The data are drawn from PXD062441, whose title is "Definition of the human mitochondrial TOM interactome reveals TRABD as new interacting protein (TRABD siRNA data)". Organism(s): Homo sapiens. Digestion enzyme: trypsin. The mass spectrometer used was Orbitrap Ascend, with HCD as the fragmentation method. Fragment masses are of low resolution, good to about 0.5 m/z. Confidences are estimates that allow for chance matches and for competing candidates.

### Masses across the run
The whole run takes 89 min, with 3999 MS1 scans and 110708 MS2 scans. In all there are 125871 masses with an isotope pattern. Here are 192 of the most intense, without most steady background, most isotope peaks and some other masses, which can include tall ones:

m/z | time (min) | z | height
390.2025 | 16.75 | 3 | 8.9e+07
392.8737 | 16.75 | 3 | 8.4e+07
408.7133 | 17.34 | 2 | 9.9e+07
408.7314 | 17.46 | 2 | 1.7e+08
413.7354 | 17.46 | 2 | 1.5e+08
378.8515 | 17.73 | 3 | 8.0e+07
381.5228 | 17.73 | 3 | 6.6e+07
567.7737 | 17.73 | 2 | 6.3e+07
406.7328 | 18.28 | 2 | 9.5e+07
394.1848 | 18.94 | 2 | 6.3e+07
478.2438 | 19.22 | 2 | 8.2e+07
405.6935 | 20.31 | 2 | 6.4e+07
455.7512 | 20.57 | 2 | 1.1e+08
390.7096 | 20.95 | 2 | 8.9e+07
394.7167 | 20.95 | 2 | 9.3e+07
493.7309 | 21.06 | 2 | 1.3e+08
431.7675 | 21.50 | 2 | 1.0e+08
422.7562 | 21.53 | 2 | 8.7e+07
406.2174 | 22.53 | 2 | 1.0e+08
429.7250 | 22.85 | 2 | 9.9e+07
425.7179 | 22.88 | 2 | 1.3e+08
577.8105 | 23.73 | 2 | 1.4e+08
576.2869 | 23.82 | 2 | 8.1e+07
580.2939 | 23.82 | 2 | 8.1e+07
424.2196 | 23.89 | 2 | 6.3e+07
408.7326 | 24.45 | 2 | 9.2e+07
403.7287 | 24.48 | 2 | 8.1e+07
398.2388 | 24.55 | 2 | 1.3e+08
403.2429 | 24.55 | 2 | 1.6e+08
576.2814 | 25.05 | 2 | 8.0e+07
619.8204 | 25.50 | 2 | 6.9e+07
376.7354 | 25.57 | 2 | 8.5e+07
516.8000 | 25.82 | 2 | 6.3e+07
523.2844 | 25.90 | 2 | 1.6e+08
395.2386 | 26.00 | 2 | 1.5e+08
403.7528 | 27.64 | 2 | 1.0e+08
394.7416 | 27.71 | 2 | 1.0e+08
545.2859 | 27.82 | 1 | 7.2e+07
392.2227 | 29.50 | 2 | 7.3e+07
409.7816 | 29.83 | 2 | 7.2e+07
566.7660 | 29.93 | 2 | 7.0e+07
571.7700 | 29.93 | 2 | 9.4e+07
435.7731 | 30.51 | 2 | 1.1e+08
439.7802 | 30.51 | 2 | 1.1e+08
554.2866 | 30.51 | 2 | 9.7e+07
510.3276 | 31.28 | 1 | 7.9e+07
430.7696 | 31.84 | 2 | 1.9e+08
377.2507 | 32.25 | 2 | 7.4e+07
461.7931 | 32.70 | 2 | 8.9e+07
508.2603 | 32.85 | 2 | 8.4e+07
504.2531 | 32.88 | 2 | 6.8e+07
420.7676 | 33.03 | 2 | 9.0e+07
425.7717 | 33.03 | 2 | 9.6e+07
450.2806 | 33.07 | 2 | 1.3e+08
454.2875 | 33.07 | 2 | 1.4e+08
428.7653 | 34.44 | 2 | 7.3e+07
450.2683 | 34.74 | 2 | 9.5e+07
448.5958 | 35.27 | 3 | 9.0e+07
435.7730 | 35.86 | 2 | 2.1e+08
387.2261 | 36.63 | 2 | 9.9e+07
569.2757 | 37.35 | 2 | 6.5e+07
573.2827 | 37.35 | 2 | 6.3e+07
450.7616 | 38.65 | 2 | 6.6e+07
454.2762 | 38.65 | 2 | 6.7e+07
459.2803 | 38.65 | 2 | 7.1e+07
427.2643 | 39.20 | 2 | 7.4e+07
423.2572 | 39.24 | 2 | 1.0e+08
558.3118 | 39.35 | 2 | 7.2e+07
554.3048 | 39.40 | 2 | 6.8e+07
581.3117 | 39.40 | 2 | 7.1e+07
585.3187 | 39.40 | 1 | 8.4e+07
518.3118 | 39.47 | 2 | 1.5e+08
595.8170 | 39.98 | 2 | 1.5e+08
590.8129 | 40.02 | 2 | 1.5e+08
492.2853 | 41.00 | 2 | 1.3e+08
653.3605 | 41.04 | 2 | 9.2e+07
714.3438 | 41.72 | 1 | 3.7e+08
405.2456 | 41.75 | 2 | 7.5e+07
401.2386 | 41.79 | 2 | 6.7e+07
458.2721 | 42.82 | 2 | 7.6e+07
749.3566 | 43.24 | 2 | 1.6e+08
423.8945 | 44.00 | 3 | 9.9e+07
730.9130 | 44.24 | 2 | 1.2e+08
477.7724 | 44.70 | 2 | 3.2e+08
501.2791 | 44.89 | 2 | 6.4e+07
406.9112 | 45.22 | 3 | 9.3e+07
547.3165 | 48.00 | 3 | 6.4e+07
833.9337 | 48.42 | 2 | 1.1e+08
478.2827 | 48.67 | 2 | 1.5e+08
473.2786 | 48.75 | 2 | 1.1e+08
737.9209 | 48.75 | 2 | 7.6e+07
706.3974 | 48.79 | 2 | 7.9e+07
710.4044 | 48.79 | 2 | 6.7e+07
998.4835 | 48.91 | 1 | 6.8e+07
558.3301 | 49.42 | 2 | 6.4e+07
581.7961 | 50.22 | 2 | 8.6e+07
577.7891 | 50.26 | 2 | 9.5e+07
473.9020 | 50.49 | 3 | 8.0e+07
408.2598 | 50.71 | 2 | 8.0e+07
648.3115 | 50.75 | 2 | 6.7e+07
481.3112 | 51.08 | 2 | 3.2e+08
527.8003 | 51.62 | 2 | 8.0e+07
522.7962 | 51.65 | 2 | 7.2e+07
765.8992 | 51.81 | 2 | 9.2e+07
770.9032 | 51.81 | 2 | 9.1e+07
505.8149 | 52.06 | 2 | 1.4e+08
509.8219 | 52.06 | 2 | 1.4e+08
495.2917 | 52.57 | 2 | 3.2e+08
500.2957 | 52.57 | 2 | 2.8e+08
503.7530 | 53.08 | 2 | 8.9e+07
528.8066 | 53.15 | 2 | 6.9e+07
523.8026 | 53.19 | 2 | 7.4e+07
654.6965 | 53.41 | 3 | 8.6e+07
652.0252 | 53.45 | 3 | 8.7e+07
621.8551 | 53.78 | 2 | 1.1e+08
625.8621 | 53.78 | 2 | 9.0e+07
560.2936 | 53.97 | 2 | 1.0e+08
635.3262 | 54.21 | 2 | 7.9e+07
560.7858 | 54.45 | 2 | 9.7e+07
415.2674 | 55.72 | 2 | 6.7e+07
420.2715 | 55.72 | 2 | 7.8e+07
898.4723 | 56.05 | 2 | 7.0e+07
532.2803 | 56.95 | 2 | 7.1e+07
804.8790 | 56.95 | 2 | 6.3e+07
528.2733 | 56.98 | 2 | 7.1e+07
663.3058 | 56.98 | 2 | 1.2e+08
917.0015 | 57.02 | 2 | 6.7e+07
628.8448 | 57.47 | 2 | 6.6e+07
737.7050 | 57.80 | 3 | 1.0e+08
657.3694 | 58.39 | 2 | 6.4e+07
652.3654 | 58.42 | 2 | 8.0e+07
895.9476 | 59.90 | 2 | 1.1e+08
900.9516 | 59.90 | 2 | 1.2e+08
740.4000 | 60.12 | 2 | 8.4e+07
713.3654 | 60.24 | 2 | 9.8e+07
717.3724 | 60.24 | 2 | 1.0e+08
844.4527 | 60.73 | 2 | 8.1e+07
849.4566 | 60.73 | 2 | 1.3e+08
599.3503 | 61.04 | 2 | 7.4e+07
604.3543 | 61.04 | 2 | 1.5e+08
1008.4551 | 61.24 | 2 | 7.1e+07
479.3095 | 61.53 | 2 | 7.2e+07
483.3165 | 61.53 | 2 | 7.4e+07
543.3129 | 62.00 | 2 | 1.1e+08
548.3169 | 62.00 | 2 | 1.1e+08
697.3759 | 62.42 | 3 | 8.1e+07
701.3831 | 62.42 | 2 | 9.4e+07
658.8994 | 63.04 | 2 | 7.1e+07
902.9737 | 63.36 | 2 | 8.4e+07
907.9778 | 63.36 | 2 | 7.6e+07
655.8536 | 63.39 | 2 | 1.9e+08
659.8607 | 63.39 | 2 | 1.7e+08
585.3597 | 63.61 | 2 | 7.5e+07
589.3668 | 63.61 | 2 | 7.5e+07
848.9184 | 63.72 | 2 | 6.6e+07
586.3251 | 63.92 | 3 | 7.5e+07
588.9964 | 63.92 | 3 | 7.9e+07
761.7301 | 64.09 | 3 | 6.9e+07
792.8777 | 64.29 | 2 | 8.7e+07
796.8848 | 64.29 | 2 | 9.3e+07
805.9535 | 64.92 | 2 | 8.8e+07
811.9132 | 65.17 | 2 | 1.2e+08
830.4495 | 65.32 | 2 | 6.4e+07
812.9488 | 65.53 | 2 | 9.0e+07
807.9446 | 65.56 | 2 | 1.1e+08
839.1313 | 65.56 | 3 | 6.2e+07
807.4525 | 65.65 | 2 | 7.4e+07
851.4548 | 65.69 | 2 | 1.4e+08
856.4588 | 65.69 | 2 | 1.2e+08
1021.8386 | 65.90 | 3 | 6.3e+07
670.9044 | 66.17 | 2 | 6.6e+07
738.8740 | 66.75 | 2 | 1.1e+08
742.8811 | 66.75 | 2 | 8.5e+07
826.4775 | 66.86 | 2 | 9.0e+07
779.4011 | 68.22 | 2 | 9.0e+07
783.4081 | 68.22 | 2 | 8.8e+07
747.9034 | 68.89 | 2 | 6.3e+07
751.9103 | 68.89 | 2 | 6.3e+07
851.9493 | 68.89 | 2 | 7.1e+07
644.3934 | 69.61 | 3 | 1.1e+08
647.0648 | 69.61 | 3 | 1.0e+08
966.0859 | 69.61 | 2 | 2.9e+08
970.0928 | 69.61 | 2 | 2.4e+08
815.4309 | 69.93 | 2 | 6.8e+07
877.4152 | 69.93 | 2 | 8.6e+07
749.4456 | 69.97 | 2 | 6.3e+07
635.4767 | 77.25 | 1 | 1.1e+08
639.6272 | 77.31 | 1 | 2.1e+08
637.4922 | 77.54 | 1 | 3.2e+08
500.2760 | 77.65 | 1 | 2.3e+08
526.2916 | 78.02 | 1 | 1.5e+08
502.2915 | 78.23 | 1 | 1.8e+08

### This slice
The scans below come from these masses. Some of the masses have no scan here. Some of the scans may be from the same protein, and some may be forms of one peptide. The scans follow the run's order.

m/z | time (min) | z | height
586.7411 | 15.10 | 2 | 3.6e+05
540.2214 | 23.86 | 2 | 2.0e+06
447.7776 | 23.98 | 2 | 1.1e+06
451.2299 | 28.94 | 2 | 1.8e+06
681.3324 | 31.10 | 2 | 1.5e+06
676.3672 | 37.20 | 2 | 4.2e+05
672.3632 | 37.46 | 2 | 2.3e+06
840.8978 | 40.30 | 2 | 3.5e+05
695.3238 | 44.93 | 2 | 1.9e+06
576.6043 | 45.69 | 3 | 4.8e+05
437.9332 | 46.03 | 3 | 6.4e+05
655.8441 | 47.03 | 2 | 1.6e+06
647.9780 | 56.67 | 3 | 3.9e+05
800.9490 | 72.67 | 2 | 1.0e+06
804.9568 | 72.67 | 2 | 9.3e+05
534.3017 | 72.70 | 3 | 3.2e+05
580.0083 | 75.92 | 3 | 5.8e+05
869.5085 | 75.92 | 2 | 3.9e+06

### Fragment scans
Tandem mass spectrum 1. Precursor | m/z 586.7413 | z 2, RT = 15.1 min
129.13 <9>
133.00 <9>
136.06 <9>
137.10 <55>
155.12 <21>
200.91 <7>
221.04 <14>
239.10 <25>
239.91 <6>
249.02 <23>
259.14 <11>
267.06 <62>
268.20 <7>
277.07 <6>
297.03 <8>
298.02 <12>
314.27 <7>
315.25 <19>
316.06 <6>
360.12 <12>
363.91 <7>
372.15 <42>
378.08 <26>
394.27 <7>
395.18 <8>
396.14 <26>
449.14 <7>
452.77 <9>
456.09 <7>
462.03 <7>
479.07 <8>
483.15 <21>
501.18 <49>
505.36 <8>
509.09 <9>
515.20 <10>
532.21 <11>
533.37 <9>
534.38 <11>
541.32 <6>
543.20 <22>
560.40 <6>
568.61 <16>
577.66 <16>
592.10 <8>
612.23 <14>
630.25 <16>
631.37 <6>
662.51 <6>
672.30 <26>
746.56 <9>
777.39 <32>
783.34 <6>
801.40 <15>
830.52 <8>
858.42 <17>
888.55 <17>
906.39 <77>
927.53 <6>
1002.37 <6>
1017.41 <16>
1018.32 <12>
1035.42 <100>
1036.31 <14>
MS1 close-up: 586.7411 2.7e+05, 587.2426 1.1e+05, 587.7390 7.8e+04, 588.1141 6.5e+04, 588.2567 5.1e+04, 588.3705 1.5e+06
ID: HEEFEEGC[+57.0215]K[+8.0142] [99%]
From: Isoform 2 of Glyoxalase domain-containing protein 4 (GLOD4, Q9HC38-2) (or a close relative)
Peaks accounted for: {"137.10": "y1-H2O", "155.12": "y1", "239.10": "a2", "249.02": "b2-H2O", "267.06": "b2", "315.25": "y2", "372.15": "y3", "378.08": "b3-H2O", "396.14": "b3", "501.18": "y4", "515.20": "a4", "543.20": "b4", "577.66": "parent-H2O++", "612.23": "y5-H2O", "630.25": "y5", "631.37": "y5 isotope", "672.30": "b5", "777.39": "y6", "783.34": "b6-H2O", "801.40": "b6", "858.42": "b7", "906.39": "y7", "1017.41": "y8-H2O", "1035.42": "y8", "1036.31": "y8 isotope"}

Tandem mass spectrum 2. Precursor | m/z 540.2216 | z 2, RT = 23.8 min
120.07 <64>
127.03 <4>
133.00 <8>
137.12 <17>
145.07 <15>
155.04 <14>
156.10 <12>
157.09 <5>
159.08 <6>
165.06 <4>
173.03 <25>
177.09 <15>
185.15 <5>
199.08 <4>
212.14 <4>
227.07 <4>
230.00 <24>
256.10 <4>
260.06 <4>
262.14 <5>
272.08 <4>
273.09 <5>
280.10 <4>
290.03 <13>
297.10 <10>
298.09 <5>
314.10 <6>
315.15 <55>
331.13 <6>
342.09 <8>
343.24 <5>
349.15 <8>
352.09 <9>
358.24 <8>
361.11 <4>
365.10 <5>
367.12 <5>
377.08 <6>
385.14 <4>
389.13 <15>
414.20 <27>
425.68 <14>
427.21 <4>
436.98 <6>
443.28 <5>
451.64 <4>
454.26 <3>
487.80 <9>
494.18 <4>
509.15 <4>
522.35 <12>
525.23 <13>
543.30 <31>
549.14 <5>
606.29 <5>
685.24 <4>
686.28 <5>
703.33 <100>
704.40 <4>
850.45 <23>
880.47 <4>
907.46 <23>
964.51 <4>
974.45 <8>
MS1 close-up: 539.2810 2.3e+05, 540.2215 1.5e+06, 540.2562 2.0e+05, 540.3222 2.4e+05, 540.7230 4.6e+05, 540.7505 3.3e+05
ID: DGGFC[+57.0215]EVC[+57.0215]K[+8.0142] [99%]
From: Prosaposin (PSAP, P07602)
Peaks accounted for: {"120.07": "F immonium", "137.12": "y1-H2O", "145.07": "a2", "155.04": "b2-H2O or y1", "173.03": "b2", "212.14": "b3-H2O", "230.00": "b3", "297.10": "y2-H2O", "315.15": "y2", "349.15": "a4", "352.09": "y5++", "377.08": "b4", "414.20": "y3", "425.68": "y6++", "454.26": "y7++", "509.15": "a5", "525.23": "y4-H2O", "543.30": "y4", "685.24": "y5-H2O", "686.28": "y5-NH3", "703.33": "y5", "704.40": "y5 isotope", "850.45": "y6", "907.46": "y7", "964.51": "y8"}

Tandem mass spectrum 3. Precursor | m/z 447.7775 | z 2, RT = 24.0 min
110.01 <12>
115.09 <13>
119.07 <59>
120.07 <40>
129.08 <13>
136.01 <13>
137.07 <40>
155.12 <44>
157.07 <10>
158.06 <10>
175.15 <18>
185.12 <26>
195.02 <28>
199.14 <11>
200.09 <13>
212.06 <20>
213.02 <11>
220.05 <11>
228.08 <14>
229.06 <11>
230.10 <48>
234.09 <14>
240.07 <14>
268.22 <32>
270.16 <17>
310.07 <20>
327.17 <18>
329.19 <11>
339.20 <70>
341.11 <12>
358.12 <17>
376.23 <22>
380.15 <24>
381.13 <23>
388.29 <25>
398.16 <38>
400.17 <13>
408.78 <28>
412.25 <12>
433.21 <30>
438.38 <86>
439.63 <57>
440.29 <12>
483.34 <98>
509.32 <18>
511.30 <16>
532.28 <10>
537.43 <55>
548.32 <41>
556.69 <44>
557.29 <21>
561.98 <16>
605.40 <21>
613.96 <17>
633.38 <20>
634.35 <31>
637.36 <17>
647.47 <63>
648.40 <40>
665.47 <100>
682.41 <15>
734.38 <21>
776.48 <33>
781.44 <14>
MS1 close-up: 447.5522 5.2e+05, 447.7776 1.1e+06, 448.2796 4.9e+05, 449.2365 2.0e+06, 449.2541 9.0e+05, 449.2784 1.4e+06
ID: TQQVVAIK[+8.0142] [99%]
From: Serine/threonine-protein kinase 26 (STK26, Q9P289)
Peaks accounted for: {"137.07": "y1-H2O", "155.12": "y1", "212.06": "b2-H2O", "230.10": "b2", "268.22": "y2", "339.20": "y3", "341.11": "b3-NH3", "358.12": "b3", "438.38": "y4", "537.43": "y5", "665.47": "y6"}

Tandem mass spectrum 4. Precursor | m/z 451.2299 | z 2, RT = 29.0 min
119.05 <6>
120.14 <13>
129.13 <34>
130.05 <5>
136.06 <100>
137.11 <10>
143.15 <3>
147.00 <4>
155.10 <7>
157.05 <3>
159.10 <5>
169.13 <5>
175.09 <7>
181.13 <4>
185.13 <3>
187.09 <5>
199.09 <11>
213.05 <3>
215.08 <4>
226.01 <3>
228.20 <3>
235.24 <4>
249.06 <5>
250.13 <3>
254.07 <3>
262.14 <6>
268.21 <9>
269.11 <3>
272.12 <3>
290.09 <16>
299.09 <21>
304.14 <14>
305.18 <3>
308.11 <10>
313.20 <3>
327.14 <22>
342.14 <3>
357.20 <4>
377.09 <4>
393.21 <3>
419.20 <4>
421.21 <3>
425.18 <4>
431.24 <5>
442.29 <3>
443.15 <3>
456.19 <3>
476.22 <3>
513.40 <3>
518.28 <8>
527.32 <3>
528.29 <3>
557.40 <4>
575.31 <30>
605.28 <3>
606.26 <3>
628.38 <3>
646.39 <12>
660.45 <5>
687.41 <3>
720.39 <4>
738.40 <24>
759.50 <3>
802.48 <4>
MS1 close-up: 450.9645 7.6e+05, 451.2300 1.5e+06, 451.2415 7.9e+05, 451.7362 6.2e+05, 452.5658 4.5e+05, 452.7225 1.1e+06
ID: YYGSYLK[+8.0142] [99%]
From: Serine/threonine-protein kinase 26 (STK26, Q9P289) (or a close relative)
Peaks accounted for: {"155.10": "y1", "268.21": "y2", "299.09": "a2", "327.14": "b2", "431.24": "y3", "518.28": "y4", "557.40": "y5-H2O", "575.31": "y5", "606.26": "a5", "720.39": "y6-H2O", "738.40": "y6"}

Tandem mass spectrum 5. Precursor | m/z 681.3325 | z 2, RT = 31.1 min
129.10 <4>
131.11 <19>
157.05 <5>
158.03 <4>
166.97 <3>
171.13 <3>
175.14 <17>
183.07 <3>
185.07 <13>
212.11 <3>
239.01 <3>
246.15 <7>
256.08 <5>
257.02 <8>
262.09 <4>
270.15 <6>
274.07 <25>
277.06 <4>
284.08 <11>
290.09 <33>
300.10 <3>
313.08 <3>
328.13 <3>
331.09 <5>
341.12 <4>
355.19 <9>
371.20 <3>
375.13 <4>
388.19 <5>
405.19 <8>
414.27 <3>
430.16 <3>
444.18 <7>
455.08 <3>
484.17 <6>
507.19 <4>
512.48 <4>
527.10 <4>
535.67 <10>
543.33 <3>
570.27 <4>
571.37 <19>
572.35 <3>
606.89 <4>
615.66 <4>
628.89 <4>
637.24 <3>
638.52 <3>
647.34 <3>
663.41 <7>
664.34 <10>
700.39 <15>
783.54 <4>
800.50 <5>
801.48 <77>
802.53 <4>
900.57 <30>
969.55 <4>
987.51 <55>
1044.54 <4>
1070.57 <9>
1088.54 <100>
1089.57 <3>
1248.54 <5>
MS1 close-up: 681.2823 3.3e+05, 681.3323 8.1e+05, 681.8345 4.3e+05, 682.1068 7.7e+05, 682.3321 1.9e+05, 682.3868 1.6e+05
ID: LC[+57.0215]TSVTESEVAR[+10.0083] [99%]
From: Mitochondrial-processing peptidase subunit beta (PMPCB, O75439)
Peaks accounted for: {"185.07": "y1", "246.15": "a2", "274.07": "b2", "355.19": "y3", "375.13": "b3", "444.18": "b4-H2O", "484.17": "y4", "535.67": "y10-H2O++", "543.33": "b5-H2O", "571.37": "y5", "572.35": "y5 isotope", "700.39": "y6", "801.48": "y7", "802.53": "y7 isotope", "900.57": "y8", "969.55": "y9-H2O", "987.51": "y9", "1070.57": "y10-H2O", "1088.54": "y10", "1089.57": "y10 isotope", "1248.54": "y11"}

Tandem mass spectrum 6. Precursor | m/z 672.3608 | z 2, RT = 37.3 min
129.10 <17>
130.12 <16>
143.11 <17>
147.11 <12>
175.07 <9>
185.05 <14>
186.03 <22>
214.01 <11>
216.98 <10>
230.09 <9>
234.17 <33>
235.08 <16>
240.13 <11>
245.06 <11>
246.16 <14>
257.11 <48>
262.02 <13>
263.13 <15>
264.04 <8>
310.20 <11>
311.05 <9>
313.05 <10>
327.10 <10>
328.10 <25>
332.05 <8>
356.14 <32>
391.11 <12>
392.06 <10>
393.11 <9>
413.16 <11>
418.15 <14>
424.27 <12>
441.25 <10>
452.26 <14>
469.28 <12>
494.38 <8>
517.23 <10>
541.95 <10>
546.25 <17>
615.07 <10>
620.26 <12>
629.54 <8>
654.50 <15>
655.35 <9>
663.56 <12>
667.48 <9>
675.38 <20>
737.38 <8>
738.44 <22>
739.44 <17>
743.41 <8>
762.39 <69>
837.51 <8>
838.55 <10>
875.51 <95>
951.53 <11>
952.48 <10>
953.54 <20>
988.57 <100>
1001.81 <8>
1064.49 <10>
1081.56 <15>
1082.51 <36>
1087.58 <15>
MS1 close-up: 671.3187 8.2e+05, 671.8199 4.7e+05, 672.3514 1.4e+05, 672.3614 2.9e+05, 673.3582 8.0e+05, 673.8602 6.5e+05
ID: AANVLLSEQGDVK [99%]
From: Serine/threonine-protein kinase 26 (STK26, Q9P289) (or a close relative)
Peaks accounted for: {"129.10": "y1-H2O", "143.11": "b2", "147.11": "y1", "240.13": "b3-NH3", "246.16": "y2", "257.11": "b3", "356.14": "b4", "418.15": "y4", "441.25": "a5", "452.26": "b5-NH3", "469.28": "b5", "546.25": "y5", "663.56": "parent-H2O++", "675.38": "y6", "762.39": "y7", "875.51": "y8", "988.57": "y9", "1081.56": "b11-NH3", "1087.58": "y10"}

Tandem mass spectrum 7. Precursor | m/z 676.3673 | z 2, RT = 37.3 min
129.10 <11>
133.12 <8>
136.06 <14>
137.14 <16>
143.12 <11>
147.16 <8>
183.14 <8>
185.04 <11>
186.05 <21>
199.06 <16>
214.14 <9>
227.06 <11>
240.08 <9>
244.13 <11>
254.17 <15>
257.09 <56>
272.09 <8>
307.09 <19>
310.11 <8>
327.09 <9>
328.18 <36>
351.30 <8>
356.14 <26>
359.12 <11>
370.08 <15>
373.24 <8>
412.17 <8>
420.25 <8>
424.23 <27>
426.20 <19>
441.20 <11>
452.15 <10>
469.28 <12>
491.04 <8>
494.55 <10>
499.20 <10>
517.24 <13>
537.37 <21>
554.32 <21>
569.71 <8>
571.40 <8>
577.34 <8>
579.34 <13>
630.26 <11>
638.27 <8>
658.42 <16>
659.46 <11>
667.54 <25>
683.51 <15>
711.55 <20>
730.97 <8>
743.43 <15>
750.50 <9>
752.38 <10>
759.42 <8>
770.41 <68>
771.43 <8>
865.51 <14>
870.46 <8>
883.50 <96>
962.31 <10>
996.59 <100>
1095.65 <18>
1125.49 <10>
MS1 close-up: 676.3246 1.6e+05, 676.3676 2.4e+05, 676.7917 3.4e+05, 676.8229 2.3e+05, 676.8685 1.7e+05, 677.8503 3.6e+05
Compared with scan 6, the neutral mass is about 8.01 Da heavier. The peaks in common include that scan's b2, b3, b4 and b5. Moved by the same mass: scan 6's y2 to 254.17, y4 to 426.20, y5 to 554.32, y7 to 770.41, y8 to 883.50.
ID: AANVLLSEQGDVK[+8.0142] [99%]
From: Serine/threonine-protein kinase 26 (STK26, Q9P289) (or a close relative)
Peaks accounted for: {"137.14": "y1-H2O", "143.12": "b2", "240.08": "b3-NH3", "254.17": "y2", "257.09": "b3", "328.18": "a4", "351.30": "y3-H2O", "356.14": "b4", "426.20": "y4", "469.28": "b5", "554.32": "y5", "667.54": "parent-H2O++", "752.38": "y7-H2O", "770.41": "y7", "771.43": "y7 isotope", "865.51": "y8-H2O", "883.50": "y8", "996.59": "y9", "1095.65": "y10"}

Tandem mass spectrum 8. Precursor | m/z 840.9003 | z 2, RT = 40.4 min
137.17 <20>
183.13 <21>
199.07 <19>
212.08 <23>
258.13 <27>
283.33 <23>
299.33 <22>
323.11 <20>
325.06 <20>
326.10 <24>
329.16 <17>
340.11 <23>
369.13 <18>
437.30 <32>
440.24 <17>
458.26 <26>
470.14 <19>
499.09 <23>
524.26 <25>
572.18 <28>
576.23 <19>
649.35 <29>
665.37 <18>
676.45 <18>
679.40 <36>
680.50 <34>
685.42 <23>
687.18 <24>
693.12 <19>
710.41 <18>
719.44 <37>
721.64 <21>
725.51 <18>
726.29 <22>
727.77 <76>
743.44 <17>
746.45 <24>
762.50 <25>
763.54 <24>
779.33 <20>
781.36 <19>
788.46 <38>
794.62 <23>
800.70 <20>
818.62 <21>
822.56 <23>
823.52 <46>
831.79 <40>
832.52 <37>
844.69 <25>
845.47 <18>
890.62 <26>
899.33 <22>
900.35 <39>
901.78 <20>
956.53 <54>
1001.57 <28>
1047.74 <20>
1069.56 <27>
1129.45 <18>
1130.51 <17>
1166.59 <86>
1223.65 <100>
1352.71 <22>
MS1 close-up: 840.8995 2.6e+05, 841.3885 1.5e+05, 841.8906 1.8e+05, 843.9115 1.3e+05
ID: EGAAEGPLDPSGYNPAK[+8.0142] [99%]
From: DNA ligase 1 (LIG1, P18858)
Peaks accounted for: {"137.17": "y1-H2O", "258.13": "b3", "323.11": "y3", "329.16": "b4", "437.30": "y4", "440.24": "b5-H2O", "458.26": "b5", "725.51": "b8", "831.79": "parent-H2O++", "956.53": "y9", "1069.56": "y10", "1166.59": "y11", "1223.65": "y12", "1352.71": "y13"}

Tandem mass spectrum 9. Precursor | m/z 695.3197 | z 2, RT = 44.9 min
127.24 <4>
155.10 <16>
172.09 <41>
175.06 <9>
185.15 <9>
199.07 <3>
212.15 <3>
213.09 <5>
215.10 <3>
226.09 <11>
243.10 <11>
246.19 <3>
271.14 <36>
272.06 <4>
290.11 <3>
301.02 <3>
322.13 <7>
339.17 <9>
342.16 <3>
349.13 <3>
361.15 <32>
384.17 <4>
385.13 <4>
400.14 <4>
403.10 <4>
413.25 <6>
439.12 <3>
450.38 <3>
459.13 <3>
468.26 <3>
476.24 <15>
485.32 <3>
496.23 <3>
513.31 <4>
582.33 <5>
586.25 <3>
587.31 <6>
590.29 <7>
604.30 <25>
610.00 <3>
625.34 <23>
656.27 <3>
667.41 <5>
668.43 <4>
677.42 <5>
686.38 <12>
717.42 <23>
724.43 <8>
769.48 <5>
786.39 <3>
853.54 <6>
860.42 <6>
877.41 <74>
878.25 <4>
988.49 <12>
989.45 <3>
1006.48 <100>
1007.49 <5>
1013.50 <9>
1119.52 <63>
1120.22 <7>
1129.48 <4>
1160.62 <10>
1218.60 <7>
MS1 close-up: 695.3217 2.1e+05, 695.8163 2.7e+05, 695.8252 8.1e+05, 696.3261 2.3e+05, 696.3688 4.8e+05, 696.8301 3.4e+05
ID: QTFC[+57.0215]EVPDLDR[+10.0083] [80%]; alternatively something else [20%]
From: DNA ligase 1 (LIG1, P18858), if the peptide is right
Peaks accounted for: {"185.15": "y1", "212.15": "b2-H2O", "213.09": "b2-NH3", "349.13": "a3", "413.25": "y3", "625.34": "y5", "686.38": "parent-H2O++", "724.43": "y6", "853.54": "y7", "1013.50": "y8", "1160.62": "y9"}

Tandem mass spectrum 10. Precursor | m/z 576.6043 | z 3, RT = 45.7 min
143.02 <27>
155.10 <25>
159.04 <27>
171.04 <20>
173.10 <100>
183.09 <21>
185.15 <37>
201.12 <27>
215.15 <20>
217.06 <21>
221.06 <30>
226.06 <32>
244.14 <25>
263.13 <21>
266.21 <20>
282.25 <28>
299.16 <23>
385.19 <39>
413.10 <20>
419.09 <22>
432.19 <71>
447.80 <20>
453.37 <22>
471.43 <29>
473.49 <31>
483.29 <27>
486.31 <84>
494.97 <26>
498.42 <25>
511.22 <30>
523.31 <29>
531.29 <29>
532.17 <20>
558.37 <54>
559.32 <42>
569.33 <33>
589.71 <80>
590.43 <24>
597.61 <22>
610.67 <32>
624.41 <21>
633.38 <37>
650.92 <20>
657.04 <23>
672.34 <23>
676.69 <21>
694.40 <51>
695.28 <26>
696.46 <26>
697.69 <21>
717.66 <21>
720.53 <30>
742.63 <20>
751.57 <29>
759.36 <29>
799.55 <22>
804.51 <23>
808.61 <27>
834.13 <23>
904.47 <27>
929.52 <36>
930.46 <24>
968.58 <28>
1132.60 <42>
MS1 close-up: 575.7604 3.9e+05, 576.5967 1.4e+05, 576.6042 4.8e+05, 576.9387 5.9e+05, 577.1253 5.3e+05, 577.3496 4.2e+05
ID: ENNTHPEWSFTTVR[+10.0083] [99%]
From: Serine/threonine-protein kinase 26 (STK26, Q9P289)
Peaks accounted for: {"159.04": "W immonium", "185.15": "y1", "226.06": "b2-H2O", "244.14": "b2", "266.21": "y2-H2O", "385.19": "y3", "486.31": "y4", "633.38": "y5", "672.34": "b11++", "720.53": "y6", "1132.60": "y9"}

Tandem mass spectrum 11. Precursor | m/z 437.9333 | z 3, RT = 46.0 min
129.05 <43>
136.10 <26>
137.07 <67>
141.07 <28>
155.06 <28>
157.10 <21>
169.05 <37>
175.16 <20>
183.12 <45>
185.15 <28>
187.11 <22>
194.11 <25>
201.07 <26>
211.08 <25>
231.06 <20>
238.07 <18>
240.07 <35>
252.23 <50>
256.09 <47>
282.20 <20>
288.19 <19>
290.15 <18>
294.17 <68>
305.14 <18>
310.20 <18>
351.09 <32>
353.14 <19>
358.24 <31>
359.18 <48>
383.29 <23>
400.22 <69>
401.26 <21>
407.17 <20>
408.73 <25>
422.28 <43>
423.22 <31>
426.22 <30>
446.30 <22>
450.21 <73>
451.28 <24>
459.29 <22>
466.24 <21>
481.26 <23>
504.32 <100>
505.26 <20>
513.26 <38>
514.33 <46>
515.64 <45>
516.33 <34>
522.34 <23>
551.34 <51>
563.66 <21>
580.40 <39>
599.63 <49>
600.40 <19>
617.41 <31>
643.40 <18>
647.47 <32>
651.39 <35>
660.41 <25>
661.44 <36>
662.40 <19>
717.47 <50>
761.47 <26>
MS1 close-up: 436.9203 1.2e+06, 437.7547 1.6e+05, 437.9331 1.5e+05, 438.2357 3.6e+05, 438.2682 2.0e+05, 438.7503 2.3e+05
ID: LPALTVHVTQPK[+8.0142] [99%]
From: Prosaposin (PSAP, P07602)
Peaks accounted for: {"155.06": "y1", "183.12": "a2", "211.08": "b2", "240.07": "y6+++", "252.23": "y2", "282.20": "b3", "359.18": "y6++", "408.73": "y7++", "459.29": "y8++", "481.26": "y4", "551.34": "y10++", "580.40": "y5", "717.47": "y6"}

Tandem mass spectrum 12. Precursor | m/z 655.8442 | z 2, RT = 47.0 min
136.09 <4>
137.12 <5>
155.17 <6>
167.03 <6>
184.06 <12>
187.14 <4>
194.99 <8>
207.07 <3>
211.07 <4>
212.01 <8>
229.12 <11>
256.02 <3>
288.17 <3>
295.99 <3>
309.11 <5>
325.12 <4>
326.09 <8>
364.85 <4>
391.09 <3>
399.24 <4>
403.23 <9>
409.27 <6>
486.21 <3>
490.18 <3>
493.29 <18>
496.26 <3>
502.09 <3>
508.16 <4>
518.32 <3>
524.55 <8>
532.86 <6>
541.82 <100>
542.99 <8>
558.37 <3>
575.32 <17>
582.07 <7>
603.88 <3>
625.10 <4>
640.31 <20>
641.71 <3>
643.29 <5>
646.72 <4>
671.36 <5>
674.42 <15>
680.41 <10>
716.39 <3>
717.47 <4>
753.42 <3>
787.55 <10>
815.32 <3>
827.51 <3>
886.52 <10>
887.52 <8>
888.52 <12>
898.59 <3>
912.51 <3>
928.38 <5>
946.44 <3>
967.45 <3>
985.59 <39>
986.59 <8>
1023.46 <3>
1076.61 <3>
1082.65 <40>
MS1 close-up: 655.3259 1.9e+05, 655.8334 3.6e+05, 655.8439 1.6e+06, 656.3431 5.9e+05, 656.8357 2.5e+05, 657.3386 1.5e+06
ID: NNPPTLVGDFTK[+8.0142] [99%]
From: Serine/threonine-protein kinase 26 (STK26, Q9P289)
Peaks accounted for: {"137.12": "y1-H2O", "155.17": "y1", "211.07": "b2-H2O", "212.01": "b2-NH3", "229.12": "b2", "309.11": "b3-NH3", "326.09": "b3", "403.23": "y3", "493.29": "y9++", "496.26": "a5", "518.32": "y4", "541.82": "y10++", "558.37": "y5-NH3", "575.32": "y5", "674.42": "y6", "787.55": "y7", "888.52": "y8", "985.59": "y9", "986.59": "y9 isotope", "1082.65": "y10"}

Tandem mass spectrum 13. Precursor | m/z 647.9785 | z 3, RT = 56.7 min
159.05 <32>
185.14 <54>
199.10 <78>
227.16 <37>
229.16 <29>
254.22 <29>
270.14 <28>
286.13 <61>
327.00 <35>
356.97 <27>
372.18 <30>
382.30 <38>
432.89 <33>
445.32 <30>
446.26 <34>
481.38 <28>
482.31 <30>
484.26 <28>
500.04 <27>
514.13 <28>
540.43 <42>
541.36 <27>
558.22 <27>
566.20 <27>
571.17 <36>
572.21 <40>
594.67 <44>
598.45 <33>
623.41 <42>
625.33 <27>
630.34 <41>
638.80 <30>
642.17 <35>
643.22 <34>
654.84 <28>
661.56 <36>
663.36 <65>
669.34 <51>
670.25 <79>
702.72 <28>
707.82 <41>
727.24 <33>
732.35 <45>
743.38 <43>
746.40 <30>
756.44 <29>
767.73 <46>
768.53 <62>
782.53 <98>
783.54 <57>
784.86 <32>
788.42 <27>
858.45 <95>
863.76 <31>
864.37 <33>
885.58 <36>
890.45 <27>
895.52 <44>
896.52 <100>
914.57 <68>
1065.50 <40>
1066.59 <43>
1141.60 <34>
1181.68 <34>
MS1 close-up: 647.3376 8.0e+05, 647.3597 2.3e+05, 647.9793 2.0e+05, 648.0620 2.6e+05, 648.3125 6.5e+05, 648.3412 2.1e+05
ID: LLDDAMAADK[+8.0142]SDEWFAK[+8.0142] [99%]
From: Isoform 2 of Glyoxalase domain-containing protein 4 (GLOD4, Q9HC38-2) (or a close relative)
Peaks accounted for: {"159.05": "W immonium", "199.10": "a2", "227.16": "b2", "229.16": "b4++", "514.13": "y8++", "571.17": "y9++", "707.82": "y12++", "743.38": "y13++", "858.45": "y15++", "890.45": "y7", "1141.60": "y9"}

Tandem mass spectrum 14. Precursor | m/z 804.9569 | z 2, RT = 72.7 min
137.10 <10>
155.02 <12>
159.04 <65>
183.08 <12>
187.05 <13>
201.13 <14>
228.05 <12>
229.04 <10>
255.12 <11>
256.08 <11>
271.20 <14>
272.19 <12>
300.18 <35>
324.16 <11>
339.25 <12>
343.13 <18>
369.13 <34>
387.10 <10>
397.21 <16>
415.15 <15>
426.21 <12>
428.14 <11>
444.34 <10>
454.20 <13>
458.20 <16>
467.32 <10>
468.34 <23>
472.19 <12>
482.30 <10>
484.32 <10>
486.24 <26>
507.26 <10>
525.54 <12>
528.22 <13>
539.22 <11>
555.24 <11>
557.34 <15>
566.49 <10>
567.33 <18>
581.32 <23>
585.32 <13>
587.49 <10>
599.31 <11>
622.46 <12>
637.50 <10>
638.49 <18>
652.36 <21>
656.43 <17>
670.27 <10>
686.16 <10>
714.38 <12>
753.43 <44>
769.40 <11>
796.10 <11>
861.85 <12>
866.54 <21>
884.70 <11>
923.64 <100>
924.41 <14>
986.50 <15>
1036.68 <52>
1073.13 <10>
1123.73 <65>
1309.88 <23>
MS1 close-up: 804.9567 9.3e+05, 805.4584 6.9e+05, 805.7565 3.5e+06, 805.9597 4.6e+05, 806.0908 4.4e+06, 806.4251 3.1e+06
ID: ADIWSLGITAIELAK[+8.0142] [99%]
From: Serine/threonine-protein kinase 26 (STK26, Q9P289) (or a close relative)
Peaks accounted for: {"137.10": "y1-H2O", "155.02": "y1", "187.05": "b2", "300.18": "b3", "339.25": "y3", "458.20": "a4", "468.34": "y4", "486.24": "b4", "555.24": "b5-H2O", "581.32": "y5", "652.36": "y6", "753.43": "y7", "796.10": "parent-H2O++", "866.54": "y8", "923.64": "y9", "1036.68": "y10", "1123.73": "y11", "1309.88": "y12"}

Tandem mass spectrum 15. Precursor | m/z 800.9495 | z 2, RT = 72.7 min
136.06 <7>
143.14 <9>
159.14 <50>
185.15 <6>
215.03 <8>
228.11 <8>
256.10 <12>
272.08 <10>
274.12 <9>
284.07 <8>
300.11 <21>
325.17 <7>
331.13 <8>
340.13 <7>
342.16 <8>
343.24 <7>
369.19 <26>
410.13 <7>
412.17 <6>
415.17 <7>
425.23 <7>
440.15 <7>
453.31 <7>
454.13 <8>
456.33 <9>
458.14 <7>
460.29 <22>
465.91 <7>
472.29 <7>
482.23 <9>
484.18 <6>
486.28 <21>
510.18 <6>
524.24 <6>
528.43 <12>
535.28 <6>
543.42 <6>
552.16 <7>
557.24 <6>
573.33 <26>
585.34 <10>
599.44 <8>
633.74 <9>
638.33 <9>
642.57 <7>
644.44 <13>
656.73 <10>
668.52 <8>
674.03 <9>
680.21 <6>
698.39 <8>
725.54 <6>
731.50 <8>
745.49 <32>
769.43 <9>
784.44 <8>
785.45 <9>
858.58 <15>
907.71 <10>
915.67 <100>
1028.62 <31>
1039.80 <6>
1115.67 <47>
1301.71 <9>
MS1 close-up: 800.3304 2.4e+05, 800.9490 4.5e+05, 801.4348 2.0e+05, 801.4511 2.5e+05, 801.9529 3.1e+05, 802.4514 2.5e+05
Compared with scan 14, the neutral mass is about 8.01 Da lighter. Recurring here: that scan's b3 and b4. Shifted by that mass: scan 14's y3 to 331.13, y4 to 460.29, y6 to 644.44, y7 to 745.49, y8 to 858.58.
ID: ADIWSLGITAIELAK [99%]
From: Serine/threonine-protein kinase 26 (STK26, Q9P289) (or a close relative)
Peaks accounted for: {"272.08": "a3", "300.11": "b3", "331.13": "y3", "460.29": "y4", "486.28": "b4", "573.33": "b5 or y5", "644.44": "y6", "668.52": "b6-H2O", "725.54": "b7-H2O", "745.49": "y7", "858.58": "y8", "915.67": "y9", "1028.62": "y10 or b10", "1115.67": "y11", "1301.71": "y12"}

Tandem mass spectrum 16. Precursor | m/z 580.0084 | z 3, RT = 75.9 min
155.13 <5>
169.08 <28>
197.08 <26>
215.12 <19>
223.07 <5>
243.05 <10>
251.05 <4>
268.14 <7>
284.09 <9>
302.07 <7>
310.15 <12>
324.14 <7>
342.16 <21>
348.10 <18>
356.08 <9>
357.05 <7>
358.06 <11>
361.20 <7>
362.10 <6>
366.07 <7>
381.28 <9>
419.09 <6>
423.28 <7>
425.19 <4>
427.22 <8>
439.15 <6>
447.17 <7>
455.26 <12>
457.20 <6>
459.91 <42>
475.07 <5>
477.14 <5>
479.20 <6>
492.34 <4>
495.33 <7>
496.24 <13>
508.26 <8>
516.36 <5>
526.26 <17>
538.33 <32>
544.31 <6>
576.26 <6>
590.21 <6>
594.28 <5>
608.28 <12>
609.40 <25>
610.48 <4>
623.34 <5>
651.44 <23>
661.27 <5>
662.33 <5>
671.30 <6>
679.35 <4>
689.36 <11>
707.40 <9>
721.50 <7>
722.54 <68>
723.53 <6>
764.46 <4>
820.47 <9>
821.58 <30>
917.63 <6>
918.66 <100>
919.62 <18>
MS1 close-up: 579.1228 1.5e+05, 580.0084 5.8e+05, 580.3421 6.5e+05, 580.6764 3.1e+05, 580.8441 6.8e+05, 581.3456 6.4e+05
ID: EIVDSYLPVILDIIK[+8.0142] [99%]
From: Prosaposin (PSAP, P07602)
Peaks accounted for: {"155.13": "y1", "215.12": "a2", "243.05": "b2", "268.14": "y2", "342.16": "b3", "381.28": "y3", "457.20": "b4", "459.91": "y8++", "496.24": "y4", "526.26": "b5-H2O", "544.31": "b5", "609.40": "y5", "610.48": "y5 isotope", "689.36": "b6-H2O", "707.40": "b6", "722.54": "y6", "723.53": "y6 isotope", "820.47": "b7", "821.58": "y7", "918.66": "y8", "919.62": "y8 isotope"}

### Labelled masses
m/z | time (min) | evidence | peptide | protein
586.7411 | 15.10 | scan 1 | HEEFEEGC[+57.0215]K[+8.0142] | GLOD4 (or a close relative)
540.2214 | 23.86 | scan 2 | DGGFC[+57.0215]EVC[+57.0215]K[+8.0142] | PSAP
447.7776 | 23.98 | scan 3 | TQQVVAIK[+8.0142] | STK26
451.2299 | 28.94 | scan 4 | YYGSYLK[+8.0142] | STK26 (or a close relative)
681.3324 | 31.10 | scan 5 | LC[+57.0215]TSVTESEVAR[+10.0083] | PMPCB
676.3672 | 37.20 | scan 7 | AANVLLSEQGDVK[+8.0142] | STK26 (or a close relative)
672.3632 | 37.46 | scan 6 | AANVLLSEQGDVK | STK26 (or a close relative)
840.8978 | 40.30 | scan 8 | EGAAEGPLDPSGYNPAK[+8.0142] | LIG1
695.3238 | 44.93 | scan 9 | QTFC[+57.0215]EVPDLDR[+10.0083] (uncertain) | LIG1, if the peptide is right
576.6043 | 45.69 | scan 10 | ENNTHPEWSFTTVR[+10.0083] | STK26
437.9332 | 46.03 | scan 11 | LPALTVHVTQPK[+8.0142] | PSAP
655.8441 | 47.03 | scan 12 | NNPPTLVGDFTK[+8.0142] | STK26
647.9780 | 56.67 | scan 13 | LLDDAMAADK[+8.0142]SDEWFAK[+8.0142] | GLOD4 (or a close relative)
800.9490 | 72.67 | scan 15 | ADIWSLGITAIELAK | STK26 (or a close relative)
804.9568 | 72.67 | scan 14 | ADIWSLGITAIELAK[+8.0142] | STK26 (or a close relative)
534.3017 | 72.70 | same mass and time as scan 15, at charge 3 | ADIWSLGITAIELAK | STK26 (or a close relative)
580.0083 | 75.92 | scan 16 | EIVDSYLPVILDIIK[+8.0142] | PSAP
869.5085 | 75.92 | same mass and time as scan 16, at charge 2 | EIVDSYLPVILDIIK[+8.0142] | PSAP

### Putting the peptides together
- Scans 1 and 13: 2 peptides of Isoform 2 of Glyoxalase domain-containing protein 4 (GLOD4, Q9HC38-2). These scans cover residues 34-42 and 274-290 of its 298 residues. Each could also come from a close relative.
- Scans 2, 11 and 16: 3 peptides of Prosaposin (PSAP, P07602). These scans cover residues 108-122 and 393-413 of its 524 residues.
- Scans 3, 4, 6, 7, 10, 12, 14 and 15: 6 peptides of Serine/threonine-protein kinase 26 (STK26, Q9P289). These scans cover residues 46-53, 85-91, 147-159, 200-214, 234-245 and 317-330 of its 416 residues. 3 of the peptides could also come from a close relative.